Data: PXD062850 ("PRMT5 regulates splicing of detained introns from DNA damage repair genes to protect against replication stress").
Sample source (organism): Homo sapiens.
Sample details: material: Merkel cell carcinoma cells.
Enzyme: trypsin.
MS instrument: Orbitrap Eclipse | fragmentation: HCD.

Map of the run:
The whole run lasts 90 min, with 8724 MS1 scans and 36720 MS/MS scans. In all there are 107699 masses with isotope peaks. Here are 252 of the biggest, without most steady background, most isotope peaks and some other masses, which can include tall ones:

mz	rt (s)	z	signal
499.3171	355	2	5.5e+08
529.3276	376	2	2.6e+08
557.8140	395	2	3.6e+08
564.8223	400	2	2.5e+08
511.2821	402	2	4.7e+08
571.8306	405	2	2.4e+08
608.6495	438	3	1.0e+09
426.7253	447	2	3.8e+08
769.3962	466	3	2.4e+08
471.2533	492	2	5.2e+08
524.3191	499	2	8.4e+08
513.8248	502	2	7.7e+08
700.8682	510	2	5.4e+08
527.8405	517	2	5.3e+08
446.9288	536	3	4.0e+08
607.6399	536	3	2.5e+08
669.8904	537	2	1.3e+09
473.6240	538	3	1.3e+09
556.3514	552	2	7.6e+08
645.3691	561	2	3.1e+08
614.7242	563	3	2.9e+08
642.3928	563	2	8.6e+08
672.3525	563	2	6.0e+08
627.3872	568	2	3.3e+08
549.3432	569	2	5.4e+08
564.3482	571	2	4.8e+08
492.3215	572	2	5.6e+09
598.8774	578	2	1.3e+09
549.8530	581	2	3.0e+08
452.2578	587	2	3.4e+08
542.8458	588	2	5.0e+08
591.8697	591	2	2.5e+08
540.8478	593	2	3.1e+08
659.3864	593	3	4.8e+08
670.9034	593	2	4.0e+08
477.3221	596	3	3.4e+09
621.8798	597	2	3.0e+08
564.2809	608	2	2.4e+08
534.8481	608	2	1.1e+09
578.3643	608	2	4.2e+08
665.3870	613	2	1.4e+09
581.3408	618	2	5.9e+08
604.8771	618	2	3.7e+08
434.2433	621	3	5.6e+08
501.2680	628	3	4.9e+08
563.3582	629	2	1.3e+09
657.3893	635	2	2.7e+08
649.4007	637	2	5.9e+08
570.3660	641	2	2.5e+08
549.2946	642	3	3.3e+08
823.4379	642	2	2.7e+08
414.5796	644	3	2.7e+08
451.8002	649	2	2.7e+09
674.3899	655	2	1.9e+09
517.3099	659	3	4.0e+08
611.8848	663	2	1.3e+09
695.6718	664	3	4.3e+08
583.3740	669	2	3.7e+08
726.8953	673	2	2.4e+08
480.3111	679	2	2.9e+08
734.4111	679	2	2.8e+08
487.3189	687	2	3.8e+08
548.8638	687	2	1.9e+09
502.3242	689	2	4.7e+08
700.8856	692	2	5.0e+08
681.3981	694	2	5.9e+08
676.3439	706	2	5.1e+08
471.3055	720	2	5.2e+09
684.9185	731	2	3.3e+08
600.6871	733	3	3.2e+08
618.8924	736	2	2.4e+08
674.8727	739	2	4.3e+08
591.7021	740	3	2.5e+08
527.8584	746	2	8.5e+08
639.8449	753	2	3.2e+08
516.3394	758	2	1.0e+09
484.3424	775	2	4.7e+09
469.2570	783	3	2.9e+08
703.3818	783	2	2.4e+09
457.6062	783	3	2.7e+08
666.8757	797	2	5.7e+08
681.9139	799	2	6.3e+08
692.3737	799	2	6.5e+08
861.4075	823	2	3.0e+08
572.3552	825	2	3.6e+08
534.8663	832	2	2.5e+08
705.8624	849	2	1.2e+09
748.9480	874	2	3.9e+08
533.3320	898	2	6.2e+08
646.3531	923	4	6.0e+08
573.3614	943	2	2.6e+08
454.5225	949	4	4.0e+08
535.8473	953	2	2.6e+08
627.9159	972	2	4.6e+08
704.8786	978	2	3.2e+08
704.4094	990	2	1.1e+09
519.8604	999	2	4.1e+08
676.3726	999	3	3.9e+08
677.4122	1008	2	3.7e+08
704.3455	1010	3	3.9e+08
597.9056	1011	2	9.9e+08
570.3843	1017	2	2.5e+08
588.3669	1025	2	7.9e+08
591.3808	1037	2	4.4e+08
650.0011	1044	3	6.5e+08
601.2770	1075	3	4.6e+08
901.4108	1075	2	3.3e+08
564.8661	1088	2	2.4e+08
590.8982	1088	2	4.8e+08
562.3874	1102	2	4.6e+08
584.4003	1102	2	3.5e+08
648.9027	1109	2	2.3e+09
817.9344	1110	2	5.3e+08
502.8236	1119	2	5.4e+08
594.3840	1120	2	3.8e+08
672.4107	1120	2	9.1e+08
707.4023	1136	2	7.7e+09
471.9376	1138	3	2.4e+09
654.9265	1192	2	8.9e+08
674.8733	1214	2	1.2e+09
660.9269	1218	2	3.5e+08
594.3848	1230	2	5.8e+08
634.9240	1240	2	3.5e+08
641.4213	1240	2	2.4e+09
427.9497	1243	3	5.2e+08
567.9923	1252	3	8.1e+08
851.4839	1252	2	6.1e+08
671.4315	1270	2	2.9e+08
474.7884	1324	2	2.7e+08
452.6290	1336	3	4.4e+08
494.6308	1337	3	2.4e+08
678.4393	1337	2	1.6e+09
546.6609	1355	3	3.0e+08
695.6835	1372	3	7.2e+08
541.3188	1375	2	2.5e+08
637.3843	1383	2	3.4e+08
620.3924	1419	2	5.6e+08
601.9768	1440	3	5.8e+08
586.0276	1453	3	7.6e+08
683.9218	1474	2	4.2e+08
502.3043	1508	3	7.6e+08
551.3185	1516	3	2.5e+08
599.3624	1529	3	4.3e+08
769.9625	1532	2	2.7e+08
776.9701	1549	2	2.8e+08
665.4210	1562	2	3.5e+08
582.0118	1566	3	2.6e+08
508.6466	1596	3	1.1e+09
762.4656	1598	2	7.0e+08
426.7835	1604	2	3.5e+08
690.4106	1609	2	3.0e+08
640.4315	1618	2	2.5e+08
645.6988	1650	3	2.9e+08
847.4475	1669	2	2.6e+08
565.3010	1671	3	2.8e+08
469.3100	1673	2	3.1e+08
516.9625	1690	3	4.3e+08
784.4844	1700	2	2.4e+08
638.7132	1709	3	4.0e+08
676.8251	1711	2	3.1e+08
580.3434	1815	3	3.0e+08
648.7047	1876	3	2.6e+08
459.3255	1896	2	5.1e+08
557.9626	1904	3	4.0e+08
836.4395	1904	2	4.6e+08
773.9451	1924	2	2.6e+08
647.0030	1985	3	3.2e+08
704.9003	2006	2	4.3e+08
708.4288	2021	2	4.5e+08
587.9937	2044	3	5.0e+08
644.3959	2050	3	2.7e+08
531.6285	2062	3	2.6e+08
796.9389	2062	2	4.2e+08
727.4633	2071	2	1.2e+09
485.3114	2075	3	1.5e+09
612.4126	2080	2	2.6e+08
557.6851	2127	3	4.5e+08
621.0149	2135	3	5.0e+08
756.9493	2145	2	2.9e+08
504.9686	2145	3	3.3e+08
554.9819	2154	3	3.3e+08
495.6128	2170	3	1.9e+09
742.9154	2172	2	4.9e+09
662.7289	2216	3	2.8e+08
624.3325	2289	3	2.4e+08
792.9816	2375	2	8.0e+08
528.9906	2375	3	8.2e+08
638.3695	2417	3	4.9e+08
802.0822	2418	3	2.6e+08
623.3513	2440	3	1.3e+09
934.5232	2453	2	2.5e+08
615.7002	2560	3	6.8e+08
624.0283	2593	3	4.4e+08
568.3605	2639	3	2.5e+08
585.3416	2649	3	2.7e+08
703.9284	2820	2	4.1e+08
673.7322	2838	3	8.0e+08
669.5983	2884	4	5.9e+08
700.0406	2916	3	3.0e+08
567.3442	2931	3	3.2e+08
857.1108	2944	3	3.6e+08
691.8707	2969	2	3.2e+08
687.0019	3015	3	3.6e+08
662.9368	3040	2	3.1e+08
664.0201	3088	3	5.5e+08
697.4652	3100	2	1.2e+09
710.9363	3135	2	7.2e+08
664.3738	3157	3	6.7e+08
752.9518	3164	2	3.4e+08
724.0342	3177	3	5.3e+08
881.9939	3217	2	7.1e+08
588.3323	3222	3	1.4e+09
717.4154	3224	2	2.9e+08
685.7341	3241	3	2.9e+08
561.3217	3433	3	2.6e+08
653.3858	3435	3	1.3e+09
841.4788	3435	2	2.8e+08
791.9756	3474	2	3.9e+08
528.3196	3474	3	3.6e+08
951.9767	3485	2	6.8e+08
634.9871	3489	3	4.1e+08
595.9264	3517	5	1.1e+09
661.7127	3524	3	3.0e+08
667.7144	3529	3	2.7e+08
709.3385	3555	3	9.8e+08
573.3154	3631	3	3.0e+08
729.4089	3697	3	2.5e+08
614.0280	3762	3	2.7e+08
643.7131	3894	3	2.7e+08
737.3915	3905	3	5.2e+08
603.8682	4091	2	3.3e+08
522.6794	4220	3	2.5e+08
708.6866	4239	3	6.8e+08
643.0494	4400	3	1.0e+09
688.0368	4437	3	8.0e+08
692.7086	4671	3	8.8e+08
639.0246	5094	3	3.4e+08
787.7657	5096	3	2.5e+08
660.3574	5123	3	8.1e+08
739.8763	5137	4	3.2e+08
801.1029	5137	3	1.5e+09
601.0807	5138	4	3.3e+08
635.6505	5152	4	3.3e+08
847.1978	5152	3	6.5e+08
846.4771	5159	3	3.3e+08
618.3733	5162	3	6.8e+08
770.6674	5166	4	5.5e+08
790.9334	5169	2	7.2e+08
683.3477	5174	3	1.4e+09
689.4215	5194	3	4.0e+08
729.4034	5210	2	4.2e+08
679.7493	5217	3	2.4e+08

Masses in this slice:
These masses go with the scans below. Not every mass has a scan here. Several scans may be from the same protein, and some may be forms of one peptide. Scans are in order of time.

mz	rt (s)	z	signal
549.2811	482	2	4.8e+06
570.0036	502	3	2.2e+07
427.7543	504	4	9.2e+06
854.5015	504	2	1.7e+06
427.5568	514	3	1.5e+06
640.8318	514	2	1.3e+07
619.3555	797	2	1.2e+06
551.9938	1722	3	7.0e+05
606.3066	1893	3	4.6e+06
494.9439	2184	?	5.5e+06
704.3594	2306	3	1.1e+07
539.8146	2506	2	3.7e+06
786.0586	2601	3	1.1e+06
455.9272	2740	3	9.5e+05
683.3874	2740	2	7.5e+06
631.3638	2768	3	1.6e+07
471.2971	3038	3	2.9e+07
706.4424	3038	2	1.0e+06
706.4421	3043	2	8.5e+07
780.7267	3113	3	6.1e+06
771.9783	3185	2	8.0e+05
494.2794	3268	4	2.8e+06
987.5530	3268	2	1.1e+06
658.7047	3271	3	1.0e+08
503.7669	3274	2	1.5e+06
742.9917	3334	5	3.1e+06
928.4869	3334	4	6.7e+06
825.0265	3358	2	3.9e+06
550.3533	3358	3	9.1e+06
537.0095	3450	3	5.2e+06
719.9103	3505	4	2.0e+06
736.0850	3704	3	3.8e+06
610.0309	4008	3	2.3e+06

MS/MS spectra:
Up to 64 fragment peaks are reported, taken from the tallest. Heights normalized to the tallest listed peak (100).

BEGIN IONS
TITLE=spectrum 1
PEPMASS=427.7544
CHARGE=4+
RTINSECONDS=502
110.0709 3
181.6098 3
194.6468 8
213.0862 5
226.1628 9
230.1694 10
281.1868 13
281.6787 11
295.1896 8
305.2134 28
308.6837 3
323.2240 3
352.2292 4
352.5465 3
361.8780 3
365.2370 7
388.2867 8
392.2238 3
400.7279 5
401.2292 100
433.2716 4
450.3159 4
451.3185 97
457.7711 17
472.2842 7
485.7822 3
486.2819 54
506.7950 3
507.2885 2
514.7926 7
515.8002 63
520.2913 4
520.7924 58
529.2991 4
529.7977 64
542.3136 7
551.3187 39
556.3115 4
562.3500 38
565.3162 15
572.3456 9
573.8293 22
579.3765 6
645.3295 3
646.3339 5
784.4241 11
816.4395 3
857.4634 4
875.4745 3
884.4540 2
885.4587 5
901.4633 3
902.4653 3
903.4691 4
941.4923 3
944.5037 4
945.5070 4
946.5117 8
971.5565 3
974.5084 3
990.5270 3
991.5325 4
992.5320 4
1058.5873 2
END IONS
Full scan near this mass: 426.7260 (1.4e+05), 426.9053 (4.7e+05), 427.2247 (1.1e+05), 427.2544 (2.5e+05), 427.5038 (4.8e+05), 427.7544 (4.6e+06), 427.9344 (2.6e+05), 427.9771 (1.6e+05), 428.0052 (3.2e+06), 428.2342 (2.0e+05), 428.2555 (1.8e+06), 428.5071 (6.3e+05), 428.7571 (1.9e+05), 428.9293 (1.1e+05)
Explained peaks: 451.3185 y1 | 226.1628 y1++ | 579.3765 y2 | 433.2716 b1 | 295.1896 b2++ | 401.2292 b4++ | 457.7711 b5++ | 971.5565 b6 | 486.2819 b6++ | 1058.5873 b7 | 529.7977 b7++ | 565.3162 b8++ | 562.3500 y2-NH3 | 281.6787 y2-NH3++ | 551.3187 y8-H2O++ | 572.3456 b2-NH3 | 784.4241 b4-NH3 | 392.2238 b4-H2O++ | 520.7924 b7-H2O++ | 556.3115 b8-H2O++ | 213.0862 int. PD | 305.2134 whole tag
Assignment: (+304.21)-QRPDLGSAQK(+304.21), 99%
From: DNA replication licensing factor MCM4 (MCM4, P33991)

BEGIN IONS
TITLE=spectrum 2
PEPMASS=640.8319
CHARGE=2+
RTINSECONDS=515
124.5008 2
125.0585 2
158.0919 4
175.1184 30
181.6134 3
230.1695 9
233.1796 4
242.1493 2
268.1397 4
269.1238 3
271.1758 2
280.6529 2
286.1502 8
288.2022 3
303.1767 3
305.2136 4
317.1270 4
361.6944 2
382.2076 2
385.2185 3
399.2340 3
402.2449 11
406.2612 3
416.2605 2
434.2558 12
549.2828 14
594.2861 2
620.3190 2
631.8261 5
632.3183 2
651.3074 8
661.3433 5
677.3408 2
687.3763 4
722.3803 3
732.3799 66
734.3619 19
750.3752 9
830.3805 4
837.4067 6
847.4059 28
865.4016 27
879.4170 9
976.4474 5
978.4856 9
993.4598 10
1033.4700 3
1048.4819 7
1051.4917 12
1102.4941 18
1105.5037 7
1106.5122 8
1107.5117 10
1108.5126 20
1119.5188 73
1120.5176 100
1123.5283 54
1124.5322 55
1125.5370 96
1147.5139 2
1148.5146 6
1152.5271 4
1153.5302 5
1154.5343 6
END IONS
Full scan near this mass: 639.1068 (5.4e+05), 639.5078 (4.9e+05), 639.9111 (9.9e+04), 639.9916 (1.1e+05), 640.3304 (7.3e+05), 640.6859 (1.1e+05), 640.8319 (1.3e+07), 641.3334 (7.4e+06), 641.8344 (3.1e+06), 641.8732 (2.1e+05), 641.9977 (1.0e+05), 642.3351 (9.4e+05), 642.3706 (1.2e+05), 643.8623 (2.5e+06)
Explained peaks: 175.1184 y1 | 303.1767 y2 | 416.2605 y3 | 661.3433 y6 | 732.3799 y7 | 847.4059 y8 | 434.2558 b1 | 549.2828 b2 | 620.3190 b3 | 677.3408 b4 | 734.3619 b5 | 865.4016 b6 | 978.4856 b7 | 158.0919 y1-NH3 | 286.1502 y2-NH3 | 399.2340 y3-NH3 | 830.3805 y8-NH3 | 406.2612 a1 | 837.4067 a6 | 631.8261 p-H2O++ | 632.3183 p-NH3++ | 317.1270 int. AGGM | 305.2136 whole tag
Assignment: (+304.21)-EDAGGMIQR, 99%
From: Stalled ribosome sensor GCN1 (GCN1, Q92616)

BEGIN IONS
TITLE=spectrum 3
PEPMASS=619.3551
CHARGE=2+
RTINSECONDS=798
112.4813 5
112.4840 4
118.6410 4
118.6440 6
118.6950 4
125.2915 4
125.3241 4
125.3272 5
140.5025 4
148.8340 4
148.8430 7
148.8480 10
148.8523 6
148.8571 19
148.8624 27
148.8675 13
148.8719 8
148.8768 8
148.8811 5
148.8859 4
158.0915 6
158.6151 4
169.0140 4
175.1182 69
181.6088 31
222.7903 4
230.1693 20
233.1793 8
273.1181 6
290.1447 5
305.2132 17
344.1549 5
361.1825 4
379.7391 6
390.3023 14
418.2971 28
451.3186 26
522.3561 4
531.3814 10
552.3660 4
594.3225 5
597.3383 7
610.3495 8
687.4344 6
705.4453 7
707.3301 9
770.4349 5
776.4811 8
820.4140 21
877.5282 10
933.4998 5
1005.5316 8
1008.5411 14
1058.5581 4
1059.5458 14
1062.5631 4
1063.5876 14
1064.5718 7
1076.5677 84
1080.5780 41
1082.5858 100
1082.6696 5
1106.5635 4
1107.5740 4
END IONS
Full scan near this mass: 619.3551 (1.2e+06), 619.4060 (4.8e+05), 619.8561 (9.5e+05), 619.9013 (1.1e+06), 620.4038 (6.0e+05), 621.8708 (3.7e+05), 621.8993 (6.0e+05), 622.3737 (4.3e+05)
Explained peaks: 175.1182 y1 | 290.1447 y2 | 361.1825 y3 | 707.3301 y7 | 820.4140 y8 | 418.2971 b1 | 531.3814 b2 | 705.4453 b4 | 776.4811 b5 | 877.5282 b6 | 1063.5876 b8 | 158.0915 y1-NH3 | 273.1181 y2-NH3 | 344.1549 y3-NH3 | 687.4344 b4-H2O | 390.3023 a1 | 610.3495 p-H2O++ | 305.2132 whole tag
Assignment: (+304.21)-ILSSATADR, 99%
From: Stalled ribosome sensor GCN1 (GCN1, Q92616)

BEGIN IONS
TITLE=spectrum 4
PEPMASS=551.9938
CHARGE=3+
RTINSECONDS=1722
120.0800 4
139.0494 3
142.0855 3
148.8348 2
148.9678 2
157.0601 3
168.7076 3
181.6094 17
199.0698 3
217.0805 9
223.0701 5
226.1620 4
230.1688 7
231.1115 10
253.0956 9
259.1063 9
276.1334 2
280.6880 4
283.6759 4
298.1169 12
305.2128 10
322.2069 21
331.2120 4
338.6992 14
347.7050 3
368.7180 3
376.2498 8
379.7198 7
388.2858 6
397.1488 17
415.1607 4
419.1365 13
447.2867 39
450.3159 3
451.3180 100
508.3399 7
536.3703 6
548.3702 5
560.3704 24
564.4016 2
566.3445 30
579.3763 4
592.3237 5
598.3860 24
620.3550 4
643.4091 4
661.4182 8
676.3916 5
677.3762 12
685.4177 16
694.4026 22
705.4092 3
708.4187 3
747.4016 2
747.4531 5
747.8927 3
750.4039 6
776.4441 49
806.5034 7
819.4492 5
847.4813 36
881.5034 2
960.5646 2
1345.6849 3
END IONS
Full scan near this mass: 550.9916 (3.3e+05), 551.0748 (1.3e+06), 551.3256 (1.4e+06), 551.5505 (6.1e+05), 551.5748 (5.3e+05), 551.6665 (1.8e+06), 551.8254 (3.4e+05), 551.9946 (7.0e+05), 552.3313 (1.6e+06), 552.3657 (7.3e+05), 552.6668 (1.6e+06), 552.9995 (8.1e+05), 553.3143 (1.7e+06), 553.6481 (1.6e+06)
Explained peaks: 451.3180 y1 | 226.1620 y1++ | 566.3445 y2 | 283.6759 y2++ | 694.4026 y3 | 347.7050 y3++ | 376.2498 b1 | 447.2867 b2 | 560.3704 b3 | 661.4182 b4 | 776.4441 b5 | 847.4813 b6 | 960.5646 b7 | 676.3916 y3-H2O | 677.3762 y3-NH3 | 338.6992 y3-H2O++ | 643.4091 b4-H2O | 199.0698 int. TD-H2O | 217.0805 int. TD | 305.2128 whole tag
Assignment: (+304.21)-AALTDAIQDK(+304.21), 99%
From: Stalled ribosome sensor GCN1 (GCN1, Q92616)

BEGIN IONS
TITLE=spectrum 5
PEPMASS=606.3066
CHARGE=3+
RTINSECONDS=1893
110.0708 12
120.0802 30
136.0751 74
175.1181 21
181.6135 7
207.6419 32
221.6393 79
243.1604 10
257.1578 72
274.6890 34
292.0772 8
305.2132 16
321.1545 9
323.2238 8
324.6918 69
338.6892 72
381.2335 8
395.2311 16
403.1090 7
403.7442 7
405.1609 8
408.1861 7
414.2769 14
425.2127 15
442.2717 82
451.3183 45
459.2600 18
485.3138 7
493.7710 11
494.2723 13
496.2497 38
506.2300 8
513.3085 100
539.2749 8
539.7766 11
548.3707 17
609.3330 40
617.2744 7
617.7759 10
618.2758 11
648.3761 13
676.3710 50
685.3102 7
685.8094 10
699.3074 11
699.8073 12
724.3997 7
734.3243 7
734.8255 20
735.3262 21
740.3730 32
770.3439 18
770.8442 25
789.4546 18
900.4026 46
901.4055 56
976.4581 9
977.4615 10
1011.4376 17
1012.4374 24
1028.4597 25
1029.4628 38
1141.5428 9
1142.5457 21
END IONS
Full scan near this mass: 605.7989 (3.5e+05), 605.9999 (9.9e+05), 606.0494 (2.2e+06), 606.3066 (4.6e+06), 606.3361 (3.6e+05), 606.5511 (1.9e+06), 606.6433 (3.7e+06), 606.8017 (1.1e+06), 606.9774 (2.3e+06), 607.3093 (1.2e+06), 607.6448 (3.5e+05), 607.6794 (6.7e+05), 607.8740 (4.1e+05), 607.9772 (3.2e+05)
Explained peaks: 175.1181 y1 | 425.2127 y3 | 496.2497 y4 | 609.3330 y5 | 740.3730 y6 | 900.4026 y7 | 1028.4597 y8 | 1141.5428 y9 | 442.2717 b1 | 221.6393 b1++ | 513.3085 b2 | 257.1578 b2++ | 676.3710 b3 | 338.6892 b3++ | 789.4546 b4 | 395.2311 b4++ | 459.2600 b5++ | 539.2749 b6++ | 321.1545 y2-NH3 | 408.1861 y3-NH3 | 1011.4376 y8-NH3 | 414.2769 a1 | 485.3138 a2 | 648.3761 a3 | 292.0772 int. C(+57.02)M | 405.1609 int. C(+57.02)ML | 110.0708 imm(H) | 136.0751 imm(Y) | 305.2132 whole tag
Assignment: (+304.21)-HAYLQC(+57.02)MLASYR, 99%
From: Stalled ribosome sensor GCN1 (GCN1, Q92616)

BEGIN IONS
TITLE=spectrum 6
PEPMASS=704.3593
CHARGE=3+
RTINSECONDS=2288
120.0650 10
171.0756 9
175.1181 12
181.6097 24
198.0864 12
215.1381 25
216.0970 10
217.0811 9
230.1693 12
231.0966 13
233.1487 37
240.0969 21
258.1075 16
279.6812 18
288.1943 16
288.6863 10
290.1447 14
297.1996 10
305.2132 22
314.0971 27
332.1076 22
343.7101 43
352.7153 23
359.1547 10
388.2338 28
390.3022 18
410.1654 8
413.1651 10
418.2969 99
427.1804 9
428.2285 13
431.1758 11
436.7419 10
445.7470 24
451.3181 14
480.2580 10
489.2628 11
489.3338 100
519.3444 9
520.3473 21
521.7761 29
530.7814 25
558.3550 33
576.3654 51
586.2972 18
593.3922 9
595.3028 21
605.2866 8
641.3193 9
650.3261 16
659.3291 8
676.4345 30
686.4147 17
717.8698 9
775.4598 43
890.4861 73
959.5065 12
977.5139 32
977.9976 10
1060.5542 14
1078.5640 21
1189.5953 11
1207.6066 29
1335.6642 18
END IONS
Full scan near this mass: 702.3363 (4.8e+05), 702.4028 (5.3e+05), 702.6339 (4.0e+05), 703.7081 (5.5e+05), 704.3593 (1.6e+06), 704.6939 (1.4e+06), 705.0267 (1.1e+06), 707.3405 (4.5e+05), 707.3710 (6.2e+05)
Explained peaks: 120.0650 y1 | 233.1487 y2 | 418.2969 b1 | 489.3338 b2 | 576.3654 b3 | 775.4598 b5 | 890.4861 b6 | 977.5139 b7 | 1078.5640 b8 | 1207.6066 b9 | 1335.6642 b10 | 215.1381 y2-H2O | 558.3550 b3-H2O | 686.4147 b4-H2O | 959.5065 b7-H2O | 1060.5542 b8-H2O | 1189.5953 b9-H2O | 390.3022 a1 | 198.0864 int. SQ-H2O | 216.0970 int. SQ | 217.0811 int. DT | 231.0966 int. TE | 240.0969 int. EQ-H2O | 258.1075 int. EQ | 314.0971 int. DDT-H2O | 332.1076 int. DDT | 359.1547 int. TEQ | 431.1758 int. VDDT | 305.2132 whole tag
Assignment: (+304.21)-LASQADSTEQVDDTILT, 99%
From: Stalled ribosome sensor GCN1 (GCN1, Q92616)

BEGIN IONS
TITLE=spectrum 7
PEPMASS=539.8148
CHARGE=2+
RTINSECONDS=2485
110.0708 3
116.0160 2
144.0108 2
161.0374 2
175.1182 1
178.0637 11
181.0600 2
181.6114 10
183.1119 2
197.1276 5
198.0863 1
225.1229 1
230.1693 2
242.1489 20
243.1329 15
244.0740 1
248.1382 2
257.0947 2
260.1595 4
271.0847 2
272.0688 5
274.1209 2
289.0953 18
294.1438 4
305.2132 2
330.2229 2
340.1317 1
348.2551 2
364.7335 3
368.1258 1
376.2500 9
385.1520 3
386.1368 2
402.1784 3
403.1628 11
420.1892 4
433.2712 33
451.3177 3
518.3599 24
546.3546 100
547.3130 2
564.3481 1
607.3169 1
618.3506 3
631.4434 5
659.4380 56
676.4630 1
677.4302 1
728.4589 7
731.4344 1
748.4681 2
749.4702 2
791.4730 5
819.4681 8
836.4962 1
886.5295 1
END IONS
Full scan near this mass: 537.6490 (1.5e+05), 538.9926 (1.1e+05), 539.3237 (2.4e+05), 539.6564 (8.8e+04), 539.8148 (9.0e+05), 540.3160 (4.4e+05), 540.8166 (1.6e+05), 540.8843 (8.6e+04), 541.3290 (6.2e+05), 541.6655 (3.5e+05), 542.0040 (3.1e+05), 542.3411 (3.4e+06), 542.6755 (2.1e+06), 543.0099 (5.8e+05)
Explained peaks: 260.1595 y2 | 420.1892 y3 | 376.2500 b1 | 433.2712 b2 | 546.3546 b3 | 659.4380 b4 | 819.4681 b5 | 242.1489 y2-H2O | 243.1329 y2-NH3 | 402.1784 y3-H2O | 403.1628 y3-NH3 | 348.2551 a1 | 518.3599 a3 | 631.4434 a4 | 791.4730 a5 | 274.1209 int. IC(+57.02) | 289.0953 int. C(+57.02)Q | 305.2132 whole tag
Assignment: (+304.21)-AGIIC(+57.02)QL, 95%
From: DNA replication licensing factor MCM4 (MCM4, P33991)

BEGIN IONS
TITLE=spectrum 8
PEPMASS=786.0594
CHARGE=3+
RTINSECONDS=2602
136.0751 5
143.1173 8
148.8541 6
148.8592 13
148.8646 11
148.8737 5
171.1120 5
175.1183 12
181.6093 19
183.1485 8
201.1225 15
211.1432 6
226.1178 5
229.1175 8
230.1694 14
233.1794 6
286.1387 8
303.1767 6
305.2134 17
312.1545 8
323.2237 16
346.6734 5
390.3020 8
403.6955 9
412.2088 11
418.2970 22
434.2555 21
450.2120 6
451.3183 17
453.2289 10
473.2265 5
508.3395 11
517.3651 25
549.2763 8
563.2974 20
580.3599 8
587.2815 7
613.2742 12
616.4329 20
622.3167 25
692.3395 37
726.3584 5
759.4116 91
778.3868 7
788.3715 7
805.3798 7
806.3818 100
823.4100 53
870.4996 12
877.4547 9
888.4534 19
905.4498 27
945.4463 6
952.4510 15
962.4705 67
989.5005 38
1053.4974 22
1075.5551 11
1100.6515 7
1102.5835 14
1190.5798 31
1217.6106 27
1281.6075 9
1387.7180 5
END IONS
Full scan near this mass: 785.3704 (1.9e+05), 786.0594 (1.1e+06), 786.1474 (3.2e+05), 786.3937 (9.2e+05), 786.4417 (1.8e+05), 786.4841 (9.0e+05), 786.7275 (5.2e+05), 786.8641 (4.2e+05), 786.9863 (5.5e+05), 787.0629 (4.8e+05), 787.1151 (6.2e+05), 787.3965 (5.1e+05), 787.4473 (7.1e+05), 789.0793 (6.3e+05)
Explained peaks: 175.1183 y1 | 303.1767 y2 | 450.2120 y3 | 613.2742 y4 | 726.3584 y5 | 823.4100 y6 | 412.2088 y6++ | 952.4510 y7 | 1053.4974 y8 | 1281.6075 y10 | 434.2555 b1 | 563.2974 b2 | 692.3395 b3 | 806.3818 b4 | 905.4498 b5 | 962.4705 b6 | 1075.5551 b7 | 1190.5798 b8 | 549.2763 y4-CH4SO | 759.4116 y6-CH4SO | 403.6955 y6-NH3++ | 888.4534 y7-CH4SO | 989.5005 y8-CH4SO | 1102.5835 y9-CH4SO | 1217.6106 y10-CH4SO | 1387.7180 y12-CH4SO | 788.3715 b4-H2O | 945.4463 b6-NH3 | 778.3868 a4 | 877.4547 a5 | 143.1173 int. GI-CO | 171.1120 int. GI | 183.1485 int. PL-CO | 201.1225 int. ID-CO | 211.1432 int. PL | 229.1175 int. ID | 286.1387 int. GID | 136.0751 imm(Y) | 305.2134 whole tag
Assignment: (+304.21)-EEENVGIDITEPLYM(+15.99)QR, 99%
From: DNA replication licensing factor MCM4 (MCM4, P33991)

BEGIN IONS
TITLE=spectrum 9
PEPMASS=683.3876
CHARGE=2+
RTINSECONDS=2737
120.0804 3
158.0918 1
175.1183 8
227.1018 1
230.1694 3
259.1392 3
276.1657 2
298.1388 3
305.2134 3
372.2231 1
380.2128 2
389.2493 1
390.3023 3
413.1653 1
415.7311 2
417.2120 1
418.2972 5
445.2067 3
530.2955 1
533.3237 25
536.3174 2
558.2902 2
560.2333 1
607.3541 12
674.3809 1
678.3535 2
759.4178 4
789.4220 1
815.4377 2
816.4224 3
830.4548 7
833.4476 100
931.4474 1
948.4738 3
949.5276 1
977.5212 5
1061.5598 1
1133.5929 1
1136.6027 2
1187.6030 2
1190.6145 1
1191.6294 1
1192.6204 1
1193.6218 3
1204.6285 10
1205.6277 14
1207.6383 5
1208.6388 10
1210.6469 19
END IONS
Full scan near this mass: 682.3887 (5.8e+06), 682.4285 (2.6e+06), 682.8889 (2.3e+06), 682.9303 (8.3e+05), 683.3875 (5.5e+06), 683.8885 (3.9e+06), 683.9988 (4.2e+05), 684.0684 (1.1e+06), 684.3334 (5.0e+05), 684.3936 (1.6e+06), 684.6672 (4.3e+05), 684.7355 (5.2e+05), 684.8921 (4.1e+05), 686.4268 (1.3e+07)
Explained peaks: 175.1183 y1 | 276.1657 y2 | 389.2493 y3 | 536.3174 y4 | 607.3541 y5 | 833.4476 y7 | 948.4738 y8 | 418.2972 b1 | 533.3237 b2 | 759.4178 b4 | 830.4548 b5 | 977.5212 b6 | 158.0918 y1-NH3 | 259.1392 y2-NH3 | 372.2231 y3-NH3 | 815.4377 y7-H2O | 816.4224 y7-NH3 | 931.4474 y8-NH3 | 390.3023 a1 | 949.5276 a6 | 674.3809 p-H2O++ | 227.1018 int. PE | 298.1388 int. PEA | 413.1653 int. DPEA | 445.2067 int. PEAF | 558.2902 int. PEAFI | 120.0804 imm(F) | 305.2134 whole tag
Assignment: (+304.21)-IDPEAFITR, 99%
From: Stalled ribosome sensor GCN1 (GCN1, Q92616)

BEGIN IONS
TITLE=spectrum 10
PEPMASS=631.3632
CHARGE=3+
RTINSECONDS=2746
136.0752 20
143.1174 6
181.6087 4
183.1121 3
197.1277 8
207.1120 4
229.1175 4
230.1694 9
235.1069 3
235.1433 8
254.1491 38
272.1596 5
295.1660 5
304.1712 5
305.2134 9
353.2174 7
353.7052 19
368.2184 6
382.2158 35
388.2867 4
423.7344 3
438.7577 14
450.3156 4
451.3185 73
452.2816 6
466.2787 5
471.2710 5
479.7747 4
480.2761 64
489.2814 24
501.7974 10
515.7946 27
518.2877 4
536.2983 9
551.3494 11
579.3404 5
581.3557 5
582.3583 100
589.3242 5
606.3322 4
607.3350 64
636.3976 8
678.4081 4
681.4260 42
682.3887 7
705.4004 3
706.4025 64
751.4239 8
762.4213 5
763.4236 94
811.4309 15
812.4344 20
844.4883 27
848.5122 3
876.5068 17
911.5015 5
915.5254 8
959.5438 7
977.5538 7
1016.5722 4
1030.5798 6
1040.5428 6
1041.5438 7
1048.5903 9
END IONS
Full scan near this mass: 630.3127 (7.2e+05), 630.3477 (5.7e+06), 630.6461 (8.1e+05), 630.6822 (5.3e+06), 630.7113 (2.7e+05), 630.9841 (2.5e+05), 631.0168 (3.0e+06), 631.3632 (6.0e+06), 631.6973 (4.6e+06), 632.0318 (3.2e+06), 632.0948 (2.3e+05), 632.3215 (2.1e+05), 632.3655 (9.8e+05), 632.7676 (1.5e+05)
Explained peaks: 451.3185 y1 | 582.3583 y2 | 681.4260 y3 | 844.4883 y4 | 915.5254 y5 | 1016.5722 y6 | 536.2983 b3 | 607.3350 b4 | 706.4025 b5 | 763.4236 b6 | 876.5068 b7 | 977.5538 b8 | 1048.5903 b9 | 518.2877 b3-H2O | 589.3242 b4-H2O | 959.5438 b8-H2O | 1030.5798 b9-H2O | 579.3404 a4 | 678.4081 a5 | 848.5122 a7 | 207.1120 int. AY-CO | 235.1069 int. AY | 254.1491 int. GLT-H2O | 272.1596 int. GLT | 136.0752 imm(Y) | 305.2134 whole tag
Assignment: (+304.21)-GSSAVGLTAYVMK(+304.21), 99%
From: DNA replication licensing factor MCM4 (MCM4, P33991)

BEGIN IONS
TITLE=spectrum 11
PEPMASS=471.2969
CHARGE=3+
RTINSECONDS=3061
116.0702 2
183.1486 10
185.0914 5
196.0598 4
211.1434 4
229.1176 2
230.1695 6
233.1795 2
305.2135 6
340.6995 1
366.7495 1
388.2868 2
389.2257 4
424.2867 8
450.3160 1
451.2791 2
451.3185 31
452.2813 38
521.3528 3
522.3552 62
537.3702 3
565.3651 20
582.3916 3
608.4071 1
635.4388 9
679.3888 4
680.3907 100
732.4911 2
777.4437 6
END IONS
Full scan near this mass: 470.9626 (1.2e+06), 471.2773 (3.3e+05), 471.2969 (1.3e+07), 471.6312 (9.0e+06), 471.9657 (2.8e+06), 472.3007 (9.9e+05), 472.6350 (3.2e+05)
Explained peaks: 451.3185 y1 | 522.3552 y2 | 635.4388 y3 | 732.4911 y4 | 366.7495 y4++ | 452.2813 b1 | 565.3651 b2 | 680.3907 b3 | 777.4437 b4 | 424.2867 a1 | 537.3702 a2 | 183.1486 int. PL-CO | 211.1434 int. PL | 229.1176 int. ID | 305.2135 whole tag
Assignment: (+304.21)-FIDPLAK(+304.21), 99%
From: DNA replication licensing factor MCM4 (MCM4, P33991)

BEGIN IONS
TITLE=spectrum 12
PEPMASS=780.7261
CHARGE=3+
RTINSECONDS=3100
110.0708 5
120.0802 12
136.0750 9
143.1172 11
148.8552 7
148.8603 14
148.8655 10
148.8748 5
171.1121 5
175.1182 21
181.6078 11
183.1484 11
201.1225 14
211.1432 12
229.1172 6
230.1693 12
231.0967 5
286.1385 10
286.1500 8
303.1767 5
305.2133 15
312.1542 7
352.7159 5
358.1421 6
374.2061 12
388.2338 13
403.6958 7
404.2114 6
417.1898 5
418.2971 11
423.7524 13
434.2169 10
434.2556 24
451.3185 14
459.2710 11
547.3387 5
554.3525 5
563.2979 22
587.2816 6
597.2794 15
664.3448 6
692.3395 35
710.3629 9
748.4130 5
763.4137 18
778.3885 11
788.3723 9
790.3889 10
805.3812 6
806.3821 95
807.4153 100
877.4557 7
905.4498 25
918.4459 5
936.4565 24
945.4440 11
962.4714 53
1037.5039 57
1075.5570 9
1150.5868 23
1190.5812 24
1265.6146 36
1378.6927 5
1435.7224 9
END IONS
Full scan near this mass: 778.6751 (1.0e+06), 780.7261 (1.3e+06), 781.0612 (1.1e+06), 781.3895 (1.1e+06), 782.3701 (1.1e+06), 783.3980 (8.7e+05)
Against scan 8, this peptide measures about 16.00 Da lighter. The peaks in common include that scan's b3, b4, b5, b6, b7, b8, y1 and y2. Shifted by that mass, divided by the ion's charge: scan 8's y3 to 434.2169, y4 to 597.2794, y5 to 710.3629, y6 to 807.4153, y6++ to 404.2114.
Explained peaks: 175.1182 y1 | 303.1767 y2 | 434.2169 y3 | 597.2794 y4 | 710.3629 y5 | 807.4153 y6 | 404.2114 y6++ | 936.4565 y7 | 1037.5039 y8 | 1150.5868 y9 | 1265.6146 y10 | 1378.6927 y11 | 1435.7224 y12 | 434.2556 b1 | 563.2979 b2 | 692.3395 b3 | 806.3821 b4 | 905.4498 b5 | 962.4714 b6 | 1075.5570 b7 | 1190.5812 b8 | 286.1500 y2-NH3 | 417.1898 y3-NH3 | 790.3889 y6-NH3 | 918.4459 y7-H2O | 788.3723 b4-H2O | 945.4440 b6-NH3 | 664.3448 a3 | 778.3885 a4 | 877.4557 a5 | 143.1172 int. GI-CO | 171.1121 int. GI | 183.1484 int. PL-CO | 201.1225 int. ID-CO | 211.1432 int. PL | 229.1172 int. ID | 231.0967 int. TE | 286.1385 int. GID | 374.2061 int. PLY | 136.0750 imm(Y) | 305.2133 whole tag
Assignment: (+304.21)-EEENVGIDITEPLYMQR, 99%
From: DNA replication licensing factor MCM4 (MCM4, P33991)

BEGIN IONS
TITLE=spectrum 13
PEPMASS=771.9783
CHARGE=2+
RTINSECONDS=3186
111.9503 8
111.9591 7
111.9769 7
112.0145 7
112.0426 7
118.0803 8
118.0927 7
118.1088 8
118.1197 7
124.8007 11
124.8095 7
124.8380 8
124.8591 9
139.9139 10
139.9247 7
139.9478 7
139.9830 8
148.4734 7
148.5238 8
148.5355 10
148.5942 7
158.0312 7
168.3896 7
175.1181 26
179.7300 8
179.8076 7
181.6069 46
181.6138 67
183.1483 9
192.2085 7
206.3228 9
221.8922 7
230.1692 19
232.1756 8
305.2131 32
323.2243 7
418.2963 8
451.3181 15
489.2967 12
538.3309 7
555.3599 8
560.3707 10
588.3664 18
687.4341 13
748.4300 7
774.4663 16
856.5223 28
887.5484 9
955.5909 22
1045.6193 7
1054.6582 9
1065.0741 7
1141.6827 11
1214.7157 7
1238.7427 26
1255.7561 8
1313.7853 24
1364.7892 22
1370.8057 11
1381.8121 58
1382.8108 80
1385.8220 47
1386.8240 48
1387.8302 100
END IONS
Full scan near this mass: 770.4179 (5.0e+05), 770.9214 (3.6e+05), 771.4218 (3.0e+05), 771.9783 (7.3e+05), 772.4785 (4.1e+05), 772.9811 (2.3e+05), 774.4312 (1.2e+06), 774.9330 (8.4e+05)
Explained peaks: 175.1181 y1 | 555.3599 y5 | 856.5223 y8 | 955.5909 y9 | 1054.6582 y10 | 1141.6827 y11 | 489.2967 b2 | 588.3664 b3 | 687.4341 b4 | 774.4663 b5 | 887.5484 b6 | 1045.6193 b8 | 1255.7561 b10 | 538.3309 y5-NH3 | 560.3707 a3 | 305.2131 whole tag
Assignment: (+304.21)-PSVVSITGPLIR, 99%
From: Stalled ribosome sensor GCN1 (GCN1, Q92616)

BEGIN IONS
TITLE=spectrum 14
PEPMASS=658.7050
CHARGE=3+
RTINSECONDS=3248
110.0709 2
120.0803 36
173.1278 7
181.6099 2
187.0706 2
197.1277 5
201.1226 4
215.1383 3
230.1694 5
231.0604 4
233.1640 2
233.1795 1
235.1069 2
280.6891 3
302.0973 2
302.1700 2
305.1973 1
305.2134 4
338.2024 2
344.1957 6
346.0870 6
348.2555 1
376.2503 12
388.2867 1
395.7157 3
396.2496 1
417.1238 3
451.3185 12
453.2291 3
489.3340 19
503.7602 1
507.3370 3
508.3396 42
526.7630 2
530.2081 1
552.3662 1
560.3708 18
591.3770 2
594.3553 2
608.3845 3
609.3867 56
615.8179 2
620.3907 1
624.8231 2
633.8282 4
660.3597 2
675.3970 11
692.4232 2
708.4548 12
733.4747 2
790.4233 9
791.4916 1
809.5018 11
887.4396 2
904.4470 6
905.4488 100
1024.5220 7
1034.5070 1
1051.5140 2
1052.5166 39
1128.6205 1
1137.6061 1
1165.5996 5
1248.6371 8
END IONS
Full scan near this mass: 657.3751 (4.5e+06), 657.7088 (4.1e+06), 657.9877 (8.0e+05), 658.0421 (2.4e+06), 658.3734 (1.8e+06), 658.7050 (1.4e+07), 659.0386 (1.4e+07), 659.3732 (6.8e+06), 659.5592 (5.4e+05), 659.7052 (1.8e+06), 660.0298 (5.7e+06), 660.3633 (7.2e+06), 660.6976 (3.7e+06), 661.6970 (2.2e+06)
Explained peaks: 451.3185 y1 | 508.3396 y2 | 609.3867 y3 | 305.1973 y3++ | 708.4548 y4 | 809.5018 y5 | 376.2503 b1 | 489.3340 b2 | 560.3708 b3 | 675.3970 b4 | 790.4233 b5 | 905.4488 b6 | 1052.5166 b7 | 1165.5996 b8 | 591.3770 y3-H2O | 791.4916 y5-H2O | 396.2496 y5-H2O++ | 887.4396 b6-H2O | 1034.5070 b7-H2O | 1248.6371 b9-H2O | 348.2555 a1 | 1024.5220 a7 | 1137.6061 a8 | 173.1278 int. TV-CO | 187.0706 int. AD | 197.1277 int. LT-H2O | 201.1226 int. TV | 215.1383 int. LT | 231.0604 int. DD | 302.0973 int. ADD | 302.1700 int. TVT | 346.0870 int. DDD | 417.1238 int. ADDD | 120.0803 imm(F) | 305.2134 whole tag
Assignment: (+304.21)-ALADDDFLTVTGK(+304.21), 99%
From: DNA replication licensing factor MCM4 (MCM4, P33991)

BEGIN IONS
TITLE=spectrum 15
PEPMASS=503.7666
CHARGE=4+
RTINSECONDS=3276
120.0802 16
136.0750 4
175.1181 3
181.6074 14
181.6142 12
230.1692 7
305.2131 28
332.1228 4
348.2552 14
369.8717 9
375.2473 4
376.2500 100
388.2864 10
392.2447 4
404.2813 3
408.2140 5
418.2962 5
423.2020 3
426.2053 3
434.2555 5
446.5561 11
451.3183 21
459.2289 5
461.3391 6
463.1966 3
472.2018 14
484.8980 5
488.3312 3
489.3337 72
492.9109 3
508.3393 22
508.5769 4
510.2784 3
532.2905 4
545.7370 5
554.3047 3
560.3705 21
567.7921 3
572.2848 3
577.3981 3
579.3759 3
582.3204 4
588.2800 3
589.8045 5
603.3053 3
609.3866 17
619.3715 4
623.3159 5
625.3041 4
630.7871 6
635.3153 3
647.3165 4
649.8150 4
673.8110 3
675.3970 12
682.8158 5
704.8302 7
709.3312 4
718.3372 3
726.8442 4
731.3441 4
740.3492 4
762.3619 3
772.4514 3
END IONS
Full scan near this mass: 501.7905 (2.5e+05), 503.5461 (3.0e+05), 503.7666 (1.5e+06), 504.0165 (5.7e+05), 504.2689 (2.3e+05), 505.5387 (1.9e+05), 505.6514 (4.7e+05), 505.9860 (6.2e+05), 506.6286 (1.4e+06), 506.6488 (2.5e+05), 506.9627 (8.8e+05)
Compared with scan 14, this peptide measures about 37.94 Da heavier. The peaks in common include scan 14's b1, b2, b3, b4, y1, y2 and y3.
Explained peaks: 451.3183 y1 | 508.3393 y2 | 609.3866 y3 | 726.8442 y10++ | 762.3619 y11++ | 376.2500 b1 | 489.3337 b2 | 560.3705 b3 | 675.3970 b4 | 603.3053 y8-NH3++ | 718.3372 y10-NH3++ | 348.2552 a1 | 461.3391 a2 | 120.0802 imm(F) | 305.2131 whole tag
Assignment: (+304.21)-ALADDDFLTVTGK(+304.21) and a calcium ion in place of two protons (+37.947 Da), position not fixed by the fragments, 90%
From: DNA replication licensing factor MCM4 (MCM4, P33991)

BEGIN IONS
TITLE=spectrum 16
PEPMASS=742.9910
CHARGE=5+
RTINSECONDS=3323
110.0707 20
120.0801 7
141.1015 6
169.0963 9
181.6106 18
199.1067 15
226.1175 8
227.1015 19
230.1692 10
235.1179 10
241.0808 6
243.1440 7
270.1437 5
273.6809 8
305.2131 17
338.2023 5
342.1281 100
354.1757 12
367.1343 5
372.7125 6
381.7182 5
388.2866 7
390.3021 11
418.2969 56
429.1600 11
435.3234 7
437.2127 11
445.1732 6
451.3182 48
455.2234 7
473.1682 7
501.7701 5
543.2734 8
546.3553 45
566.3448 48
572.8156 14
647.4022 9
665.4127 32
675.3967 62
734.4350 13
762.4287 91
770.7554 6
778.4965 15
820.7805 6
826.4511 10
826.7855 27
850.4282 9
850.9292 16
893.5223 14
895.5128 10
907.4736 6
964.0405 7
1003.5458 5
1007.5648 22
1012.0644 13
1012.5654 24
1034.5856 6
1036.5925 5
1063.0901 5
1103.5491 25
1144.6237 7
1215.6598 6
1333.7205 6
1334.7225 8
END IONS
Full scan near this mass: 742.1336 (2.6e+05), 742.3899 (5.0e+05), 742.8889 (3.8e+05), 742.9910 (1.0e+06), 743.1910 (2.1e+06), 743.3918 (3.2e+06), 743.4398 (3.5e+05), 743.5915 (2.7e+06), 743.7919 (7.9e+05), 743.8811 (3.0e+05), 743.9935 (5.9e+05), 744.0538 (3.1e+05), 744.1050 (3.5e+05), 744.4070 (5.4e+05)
Explained peaks: 451.3182 y1 | 566.3448 y2 | 665.4127 y3 | 778.4965 y4 | 893.5223 y5 | 1007.5648 y6 | 1144.6237 y7 | 572.8156 y7++ | 1215.6598 y8 | 1012.0644 y15++ | 826.4511 y20+++ | 418.2969 b1 | 546.3553 b2 | 675.3967 b3 | 762.4287 b4 | 1103.5491 b7 | 1003.5458 y15-NH3++ | 390.3021 a1 | 647.4022 a3 | 734.4350 a4 | 141.1015 int. PA-CO | 169.0963 int. PA | 199.1067 int. TP | 226.1175 int. PAG | 227.1015 int. PE | 235.1179 int. PH | 342.1281 int. PED | 354.1757 int. PAGQ | 367.1343 int. HND | 429.1600 int. SPED | 437.2127 int. TPHT | 455.2234 int. PAGQT | 473.1682 int. PEDM | 110.0707 imm(H) | 120.0801 imm(F) | 305.2131 whole tag | 826.7855 y20+++ isotope | 1012.5654 y15++ isotope
Assignment: (+304.21)-LQESPEDMPAGQTPHTVILFAHNDLVDK(+304.21), 99%
From: DNA replication licensing factor MCM4 (MCM4, P33991)

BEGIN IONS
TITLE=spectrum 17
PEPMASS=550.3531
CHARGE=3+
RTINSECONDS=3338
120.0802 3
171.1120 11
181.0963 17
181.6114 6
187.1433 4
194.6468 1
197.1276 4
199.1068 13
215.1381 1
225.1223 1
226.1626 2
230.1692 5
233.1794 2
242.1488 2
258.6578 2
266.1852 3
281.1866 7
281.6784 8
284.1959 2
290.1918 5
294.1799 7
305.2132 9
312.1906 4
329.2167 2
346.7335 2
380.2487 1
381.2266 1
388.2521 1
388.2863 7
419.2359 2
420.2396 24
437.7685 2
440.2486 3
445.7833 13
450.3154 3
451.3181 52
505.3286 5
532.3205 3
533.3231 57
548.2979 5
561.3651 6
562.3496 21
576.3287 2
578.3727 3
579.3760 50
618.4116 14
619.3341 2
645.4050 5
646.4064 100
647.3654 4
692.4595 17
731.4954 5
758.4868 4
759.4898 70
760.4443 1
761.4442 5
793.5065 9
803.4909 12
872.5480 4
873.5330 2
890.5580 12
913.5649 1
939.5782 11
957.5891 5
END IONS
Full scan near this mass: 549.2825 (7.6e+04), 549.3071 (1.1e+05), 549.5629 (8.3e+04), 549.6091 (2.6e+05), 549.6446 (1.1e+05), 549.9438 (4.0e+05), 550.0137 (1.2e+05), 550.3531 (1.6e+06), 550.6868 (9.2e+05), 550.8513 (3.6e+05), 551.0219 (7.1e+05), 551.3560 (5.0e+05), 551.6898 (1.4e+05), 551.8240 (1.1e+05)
Explained peaks: 451.3181 y1 | 226.1626 y1++ | 579.3760 y2 | 290.1918 y2++ | 692.4595 y3 | 346.7335 y3++ | 793.5065 y4 | 890.5580 y5 | 445.7833 y5++ | 420.2396 b1 | 533.3231 b2 | 646.4064 b3 | 759.4898 b4 | 957.5891 b6 | 561.3651 y2-H2O | 562.3496 y2-NH3 | 281.6784 y2-NH3++ | 388.2521 y4-H2O++ | 872.5480 y5-H2O | 873.5330 y5-NH3 | 939.5782 b6-H2O | 505.3286 a2 | 618.4116 a3 | 731.4954 a4 | 171.1120 int. PT-CO | 181.0963 int. PT-H2O | 187.1433 int. TI-CO | 197.1276 int. TI-H2O | 199.1068 int. PT | 215.1381 int. TI | 242.1488 int. IQ | 294.1799 int. LPT-H2O | 312.1906 int. LPT | 440.2486 int. PTIQ | 305.2132 whole tag
Assignment: (+304.21)-DLILPTIQK(+304.21), 99%
From: Stalled ribosome sensor GCN1 (GCN1, Q92616)

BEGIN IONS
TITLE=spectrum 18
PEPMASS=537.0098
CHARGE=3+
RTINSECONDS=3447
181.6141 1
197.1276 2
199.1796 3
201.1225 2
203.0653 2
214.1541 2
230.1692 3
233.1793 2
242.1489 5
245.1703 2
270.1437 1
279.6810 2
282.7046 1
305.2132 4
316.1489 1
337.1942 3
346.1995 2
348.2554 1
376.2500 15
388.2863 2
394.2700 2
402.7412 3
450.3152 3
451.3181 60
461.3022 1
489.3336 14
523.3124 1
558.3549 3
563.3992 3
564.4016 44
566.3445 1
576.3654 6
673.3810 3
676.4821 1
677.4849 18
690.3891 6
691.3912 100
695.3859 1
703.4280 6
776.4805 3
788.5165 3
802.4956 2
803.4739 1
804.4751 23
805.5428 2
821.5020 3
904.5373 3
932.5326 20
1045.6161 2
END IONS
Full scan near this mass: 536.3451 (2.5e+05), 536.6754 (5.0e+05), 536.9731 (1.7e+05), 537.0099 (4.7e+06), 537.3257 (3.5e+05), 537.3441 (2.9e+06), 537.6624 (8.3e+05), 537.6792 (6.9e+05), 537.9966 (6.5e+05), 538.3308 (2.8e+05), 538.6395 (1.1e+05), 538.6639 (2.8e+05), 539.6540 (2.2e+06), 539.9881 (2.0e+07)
Explained peaks: 451.3181 y1 | 564.4016 y2 | 282.7046 y2++ | 677.4849 y3 | 805.5428 y4 | 376.2500 b1 | 489.3336 b2 | 576.3654 b3 | 691.3912 b4 | 804.4751 b5 | 932.5326 b6 | 1045.6161 b7 | 788.5165 y4-NH3 | 558.3549 b3-H2O | 673.3810 b4-H2O | 348.2554 a1 | 776.4805 a5 | 904.5373 a6 | 201.1225 int. LS | 203.0653 int. SD | 214.1541 int. LQ-CO | 242.1489 int. LQ | 316.1489 int. LSD | 305.2132 whole tag
Assignment: (+304.21)-ALSDLQLIK(+304.21), 99%
From: Metal transporter CNNM3 (CNNM3, Q8NE01)

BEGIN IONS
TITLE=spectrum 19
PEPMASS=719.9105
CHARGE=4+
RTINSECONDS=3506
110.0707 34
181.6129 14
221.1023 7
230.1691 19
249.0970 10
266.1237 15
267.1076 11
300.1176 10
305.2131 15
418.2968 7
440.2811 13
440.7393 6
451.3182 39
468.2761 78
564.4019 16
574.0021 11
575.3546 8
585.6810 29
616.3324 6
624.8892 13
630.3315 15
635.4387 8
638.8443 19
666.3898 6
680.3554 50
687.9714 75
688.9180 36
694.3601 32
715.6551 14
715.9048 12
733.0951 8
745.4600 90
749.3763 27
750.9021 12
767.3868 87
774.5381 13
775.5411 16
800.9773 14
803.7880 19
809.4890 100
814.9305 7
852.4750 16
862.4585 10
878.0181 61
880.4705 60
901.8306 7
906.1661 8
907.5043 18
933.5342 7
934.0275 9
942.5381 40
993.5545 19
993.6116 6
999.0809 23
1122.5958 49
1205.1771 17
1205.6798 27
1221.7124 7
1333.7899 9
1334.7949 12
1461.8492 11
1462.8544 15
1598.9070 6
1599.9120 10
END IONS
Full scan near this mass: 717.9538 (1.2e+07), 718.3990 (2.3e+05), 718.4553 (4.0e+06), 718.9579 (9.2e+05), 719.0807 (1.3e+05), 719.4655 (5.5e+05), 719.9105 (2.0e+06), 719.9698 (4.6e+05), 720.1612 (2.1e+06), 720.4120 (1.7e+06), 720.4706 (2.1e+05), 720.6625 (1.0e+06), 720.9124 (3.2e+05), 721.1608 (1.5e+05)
Explained peaks: 451.3182 y1 | 564.4019 y2 | 635.4387 y3 | 575.3546 y7++ | 624.8892 y8++ | 688.9180 y9++ | 745.4600 y10++ | 809.4890 y11++ | 878.0181 y12++ | 585.6810 y12+++ | 942.5381 y13++ | 999.0809 y14++ | 666.3898 y14+++ | 733.0951 y16+++ | 1205.1771 y18++ | 803.7880 y18+++ | 468.2761 b1 | 680.3554 b3 | 767.3868 b4 | 880.4705 b5 | 993.5545 b6 | 1122.5958 b7 | 630.3315 b8++ | 694.3601 b9++ | 750.9021 b10++ | 814.9305 b11++ | 800.9773 y11-NH3++ | 933.5342 y13-H2O++ | 934.0275 y13-NH3++ | 749.3763 b4-H2O | 862.4585 b5-H2O | 440.2811 a1 | 852.4750 a5 | 715.6551 p-NH3++++ | 249.0970 int. EH-H2O | 266.1237 int. HQ | 267.1076 int. EH | 300.1176 int. PDS | 110.0707 imm(H) | 305.2131 whole tag | 715.9048 p-NH3++++ isotope | 1205.6798 y18++ isotope
Assignment: (+304.21)-YPDSILEHQIQVRPFNALK(+304.21), 99%
From: DNA replication licensing factor MCM4 (MCM4, P33991)

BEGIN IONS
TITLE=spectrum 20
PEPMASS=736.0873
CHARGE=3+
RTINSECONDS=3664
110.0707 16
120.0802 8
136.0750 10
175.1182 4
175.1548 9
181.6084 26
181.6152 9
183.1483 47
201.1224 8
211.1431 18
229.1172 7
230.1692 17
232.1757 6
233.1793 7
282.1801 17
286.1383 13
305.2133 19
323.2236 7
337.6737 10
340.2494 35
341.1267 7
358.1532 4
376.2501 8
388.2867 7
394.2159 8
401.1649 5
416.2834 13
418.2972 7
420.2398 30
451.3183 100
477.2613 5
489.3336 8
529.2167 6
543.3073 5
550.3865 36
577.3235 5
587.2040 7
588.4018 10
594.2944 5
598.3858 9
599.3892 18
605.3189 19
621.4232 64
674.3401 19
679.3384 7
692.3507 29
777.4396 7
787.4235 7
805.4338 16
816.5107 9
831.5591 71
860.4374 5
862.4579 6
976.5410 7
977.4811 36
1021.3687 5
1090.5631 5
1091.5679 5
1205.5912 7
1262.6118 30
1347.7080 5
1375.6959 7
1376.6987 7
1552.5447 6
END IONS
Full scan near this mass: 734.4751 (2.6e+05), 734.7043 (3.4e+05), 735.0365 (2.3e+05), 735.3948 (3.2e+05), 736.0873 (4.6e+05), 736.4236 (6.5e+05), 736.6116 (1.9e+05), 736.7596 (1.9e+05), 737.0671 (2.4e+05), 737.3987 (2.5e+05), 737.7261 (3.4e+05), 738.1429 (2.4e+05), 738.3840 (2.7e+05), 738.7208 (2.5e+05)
Explained peaks: 451.3183 y1 | 550.3865 y2 | 621.4232 y3 | 831.5591 y5 | 416.2834 y5++ | 420.2398 b1 | 477.2613 b2 | 605.3189 b3 | 692.3507 b4 | 805.4338 b5 | 862.4579 b6 | 977.4811 b7 | 1090.5631 b8 | 1205.5912 b9 | 1262.6118 b10 | 1375.6959 b11 | 674.3401 b4-H2O | 787.4235 b5-H2O | 577.3235 a3 | 777.4396 a5 | 1347.7080 a11 | 183.1483 int. IP-CO | 201.1224 int. SL | 211.1431 int. IP | 229.1172 int. DL | 282.1801 int. PIA | 286.1383 int. LGD | 401.1649 int. GDLD | 305.2133 whole tag | 1091.5679 b8 isotope | 1376.6987 b11 isotope
Assignment: (+304.21)-N(+0.98)GQSLGDLDGIPIAVK(+304.21), 99%
From: Glutamyl-tRNA(Gln) amidotransferase subunit A, mitochondrial (QRSL1, Q9H0R6)

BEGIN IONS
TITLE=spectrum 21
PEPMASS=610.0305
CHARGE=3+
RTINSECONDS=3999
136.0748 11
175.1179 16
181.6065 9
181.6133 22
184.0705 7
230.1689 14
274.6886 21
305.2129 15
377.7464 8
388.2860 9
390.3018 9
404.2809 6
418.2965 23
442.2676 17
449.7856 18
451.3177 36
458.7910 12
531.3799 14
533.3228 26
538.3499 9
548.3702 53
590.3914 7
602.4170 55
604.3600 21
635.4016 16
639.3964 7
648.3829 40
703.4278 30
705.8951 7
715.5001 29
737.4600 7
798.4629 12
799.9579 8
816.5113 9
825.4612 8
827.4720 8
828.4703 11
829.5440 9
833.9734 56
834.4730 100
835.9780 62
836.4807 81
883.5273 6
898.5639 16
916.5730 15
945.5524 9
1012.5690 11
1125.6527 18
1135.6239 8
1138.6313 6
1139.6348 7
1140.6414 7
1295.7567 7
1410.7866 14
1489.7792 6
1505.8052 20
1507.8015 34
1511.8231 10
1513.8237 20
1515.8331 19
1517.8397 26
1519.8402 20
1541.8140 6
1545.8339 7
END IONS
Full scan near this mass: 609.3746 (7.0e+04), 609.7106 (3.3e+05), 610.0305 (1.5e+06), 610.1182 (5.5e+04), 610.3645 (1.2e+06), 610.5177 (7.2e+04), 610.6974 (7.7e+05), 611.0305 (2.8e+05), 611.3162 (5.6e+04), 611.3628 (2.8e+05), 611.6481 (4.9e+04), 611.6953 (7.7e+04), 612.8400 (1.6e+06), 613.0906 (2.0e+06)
Explained peaks: 175.1179 y1 | 377.7464 y3++ | 883.5273 y4 | 442.2676 y4++ | 1012.5690 y5 | 1125.6527 y6 | 1295.7567 y8 | 648.3829 y8++ | 1410.7866 y9 | 705.8951 y9++ | 418.2965 b1 | 533.3228 b2 | 604.3600 b3 | 703.4278 b4 | 816.5113 b5 | 945.5524 b6 | 590.3914 y2-NH3 | 737.4600 y3-NH3 | 390.3018 a1 | 305.2129 whole tag
Assignment: (+304.21)-LDAVLEEFK(+304.21)R, 99%
From: Metal transporter CNNM3 (CNNM3, Q8NE01)

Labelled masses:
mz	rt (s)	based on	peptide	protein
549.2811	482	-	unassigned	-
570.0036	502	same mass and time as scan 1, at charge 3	(+304.21)-QRPDLGSAQK(+304.21)	MCM4
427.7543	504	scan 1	(+304.21)-QRPDLGSAQK(+304.21)	MCM4
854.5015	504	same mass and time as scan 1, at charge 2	(+304.21)-QRPDLGSAQK(+304.21)	MCM4
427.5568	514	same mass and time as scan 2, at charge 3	(+304.21)-EDAGGMIQR	GCN1
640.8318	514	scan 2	(+304.21)-EDAGGMIQR	GCN1
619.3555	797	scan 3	(+304.21)-ILSSATADR	GCN1
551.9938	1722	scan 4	(+304.21)-AALTDAIQDK(+304.21)	GCN1
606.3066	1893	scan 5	(+304.21)-HAYLQC(+57.02)MLASYR	GCN1
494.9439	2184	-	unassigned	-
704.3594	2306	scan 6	(+304.21)-LASQADSTEQVDDTILT	GCN1
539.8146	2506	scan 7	(+304.21)-AGIIC(+57.02)QL	MCM4
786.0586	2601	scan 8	(+304.21)-EEENVGIDITEPLYM(+15.99)QR	MCM4
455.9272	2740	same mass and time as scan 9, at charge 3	(+304.21)-IDPEAFITR	GCN1
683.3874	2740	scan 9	(+304.21)-IDPEAFITR	GCN1
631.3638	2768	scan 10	(+304.21)-GSSAVGLTAYVMK(+304.21)	MCM4
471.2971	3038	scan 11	(+304.21)-FIDPLAK(+304.21)	MCM4
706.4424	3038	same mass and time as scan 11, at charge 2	(+304.21)-FIDPLAK(+304.21)	MCM4
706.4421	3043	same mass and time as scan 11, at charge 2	(+304.21)-FIDPLAK(+304.21)	MCM4
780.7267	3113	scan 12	(+304.21)-EEENVGIDITEPLYMQR	MCM4
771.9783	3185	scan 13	(+304.21)-PSVVSITGPLIR	GCN1
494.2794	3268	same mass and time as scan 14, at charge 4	(+304.21)-ALADDDFLTVTGK(+304.21)	MCM4
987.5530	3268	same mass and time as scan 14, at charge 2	(+304.21)-ALADDDFLTVTGK(+304.21)	MCM4
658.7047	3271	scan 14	(+304.21)-ALADDDFLTVTGK(+304.21)	MCM4
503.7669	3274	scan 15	(+304.21)-ALADDDFLTVTGK(+304.21) + a calcium ion in place of two protons (+37.947 Da) (site open)	MCM4
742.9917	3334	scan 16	(+304.21)-LQESPEDMPAGQTPHTVILFAHNDLVDK(+304.21)	MCM4
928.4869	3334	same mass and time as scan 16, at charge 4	(+304.21)-LQESPEDMPAGQTPHTVILFAHNDLVDK(+304.21)	MCM4
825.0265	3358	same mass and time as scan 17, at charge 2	(+304.21)-DLILPTIQK(+304.21)	GCN1
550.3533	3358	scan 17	(+304.21)-DLILPTIQK(+304.21)	GCN1
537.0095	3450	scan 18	(+304.21)-ALSDLQLIK(+304.21)	CNNM3
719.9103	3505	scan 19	(+304.21)-YPDSILEHQIQVRPFNALK(+304.21)	MCM4
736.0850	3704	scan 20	(+304.21)-N(+0.98)GQSLGDLDGIPIAVK(+304.21)	QRSL1
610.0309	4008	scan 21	(+304.21)-LDAVLEEFK(+304.21)R	CNNM3

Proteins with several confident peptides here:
- Scans 1, 7, 8, 10, 11, 12, 14, 15, 16 and 19: 8 peptides of DNA replication licensing factor MCM4 (MCM4, P33991). These scans cover residues 114-123, 173-196, 249-267, 354-381, 537-549, 601-607 and 846-858 of its 863 residues.
- Scans 2, 3, 4, 5, 6, 9, 13 and 17: 8 peptides of Stalled ribosome sensor GCN1 (GCN1, Q92616). These scans cover residues 260-268, 444-455, 696-704, 1372-1380, 1420-1429, 2301-2312, 2513-2521 and 2655-2671 of its 2671 residues.
- Scans 18 and 21: 2 peptides of Metal transporter CNNM3 (CNNM3, Q8NE01). These scans cover residues 399-408 and 632-640 of its 707 residues.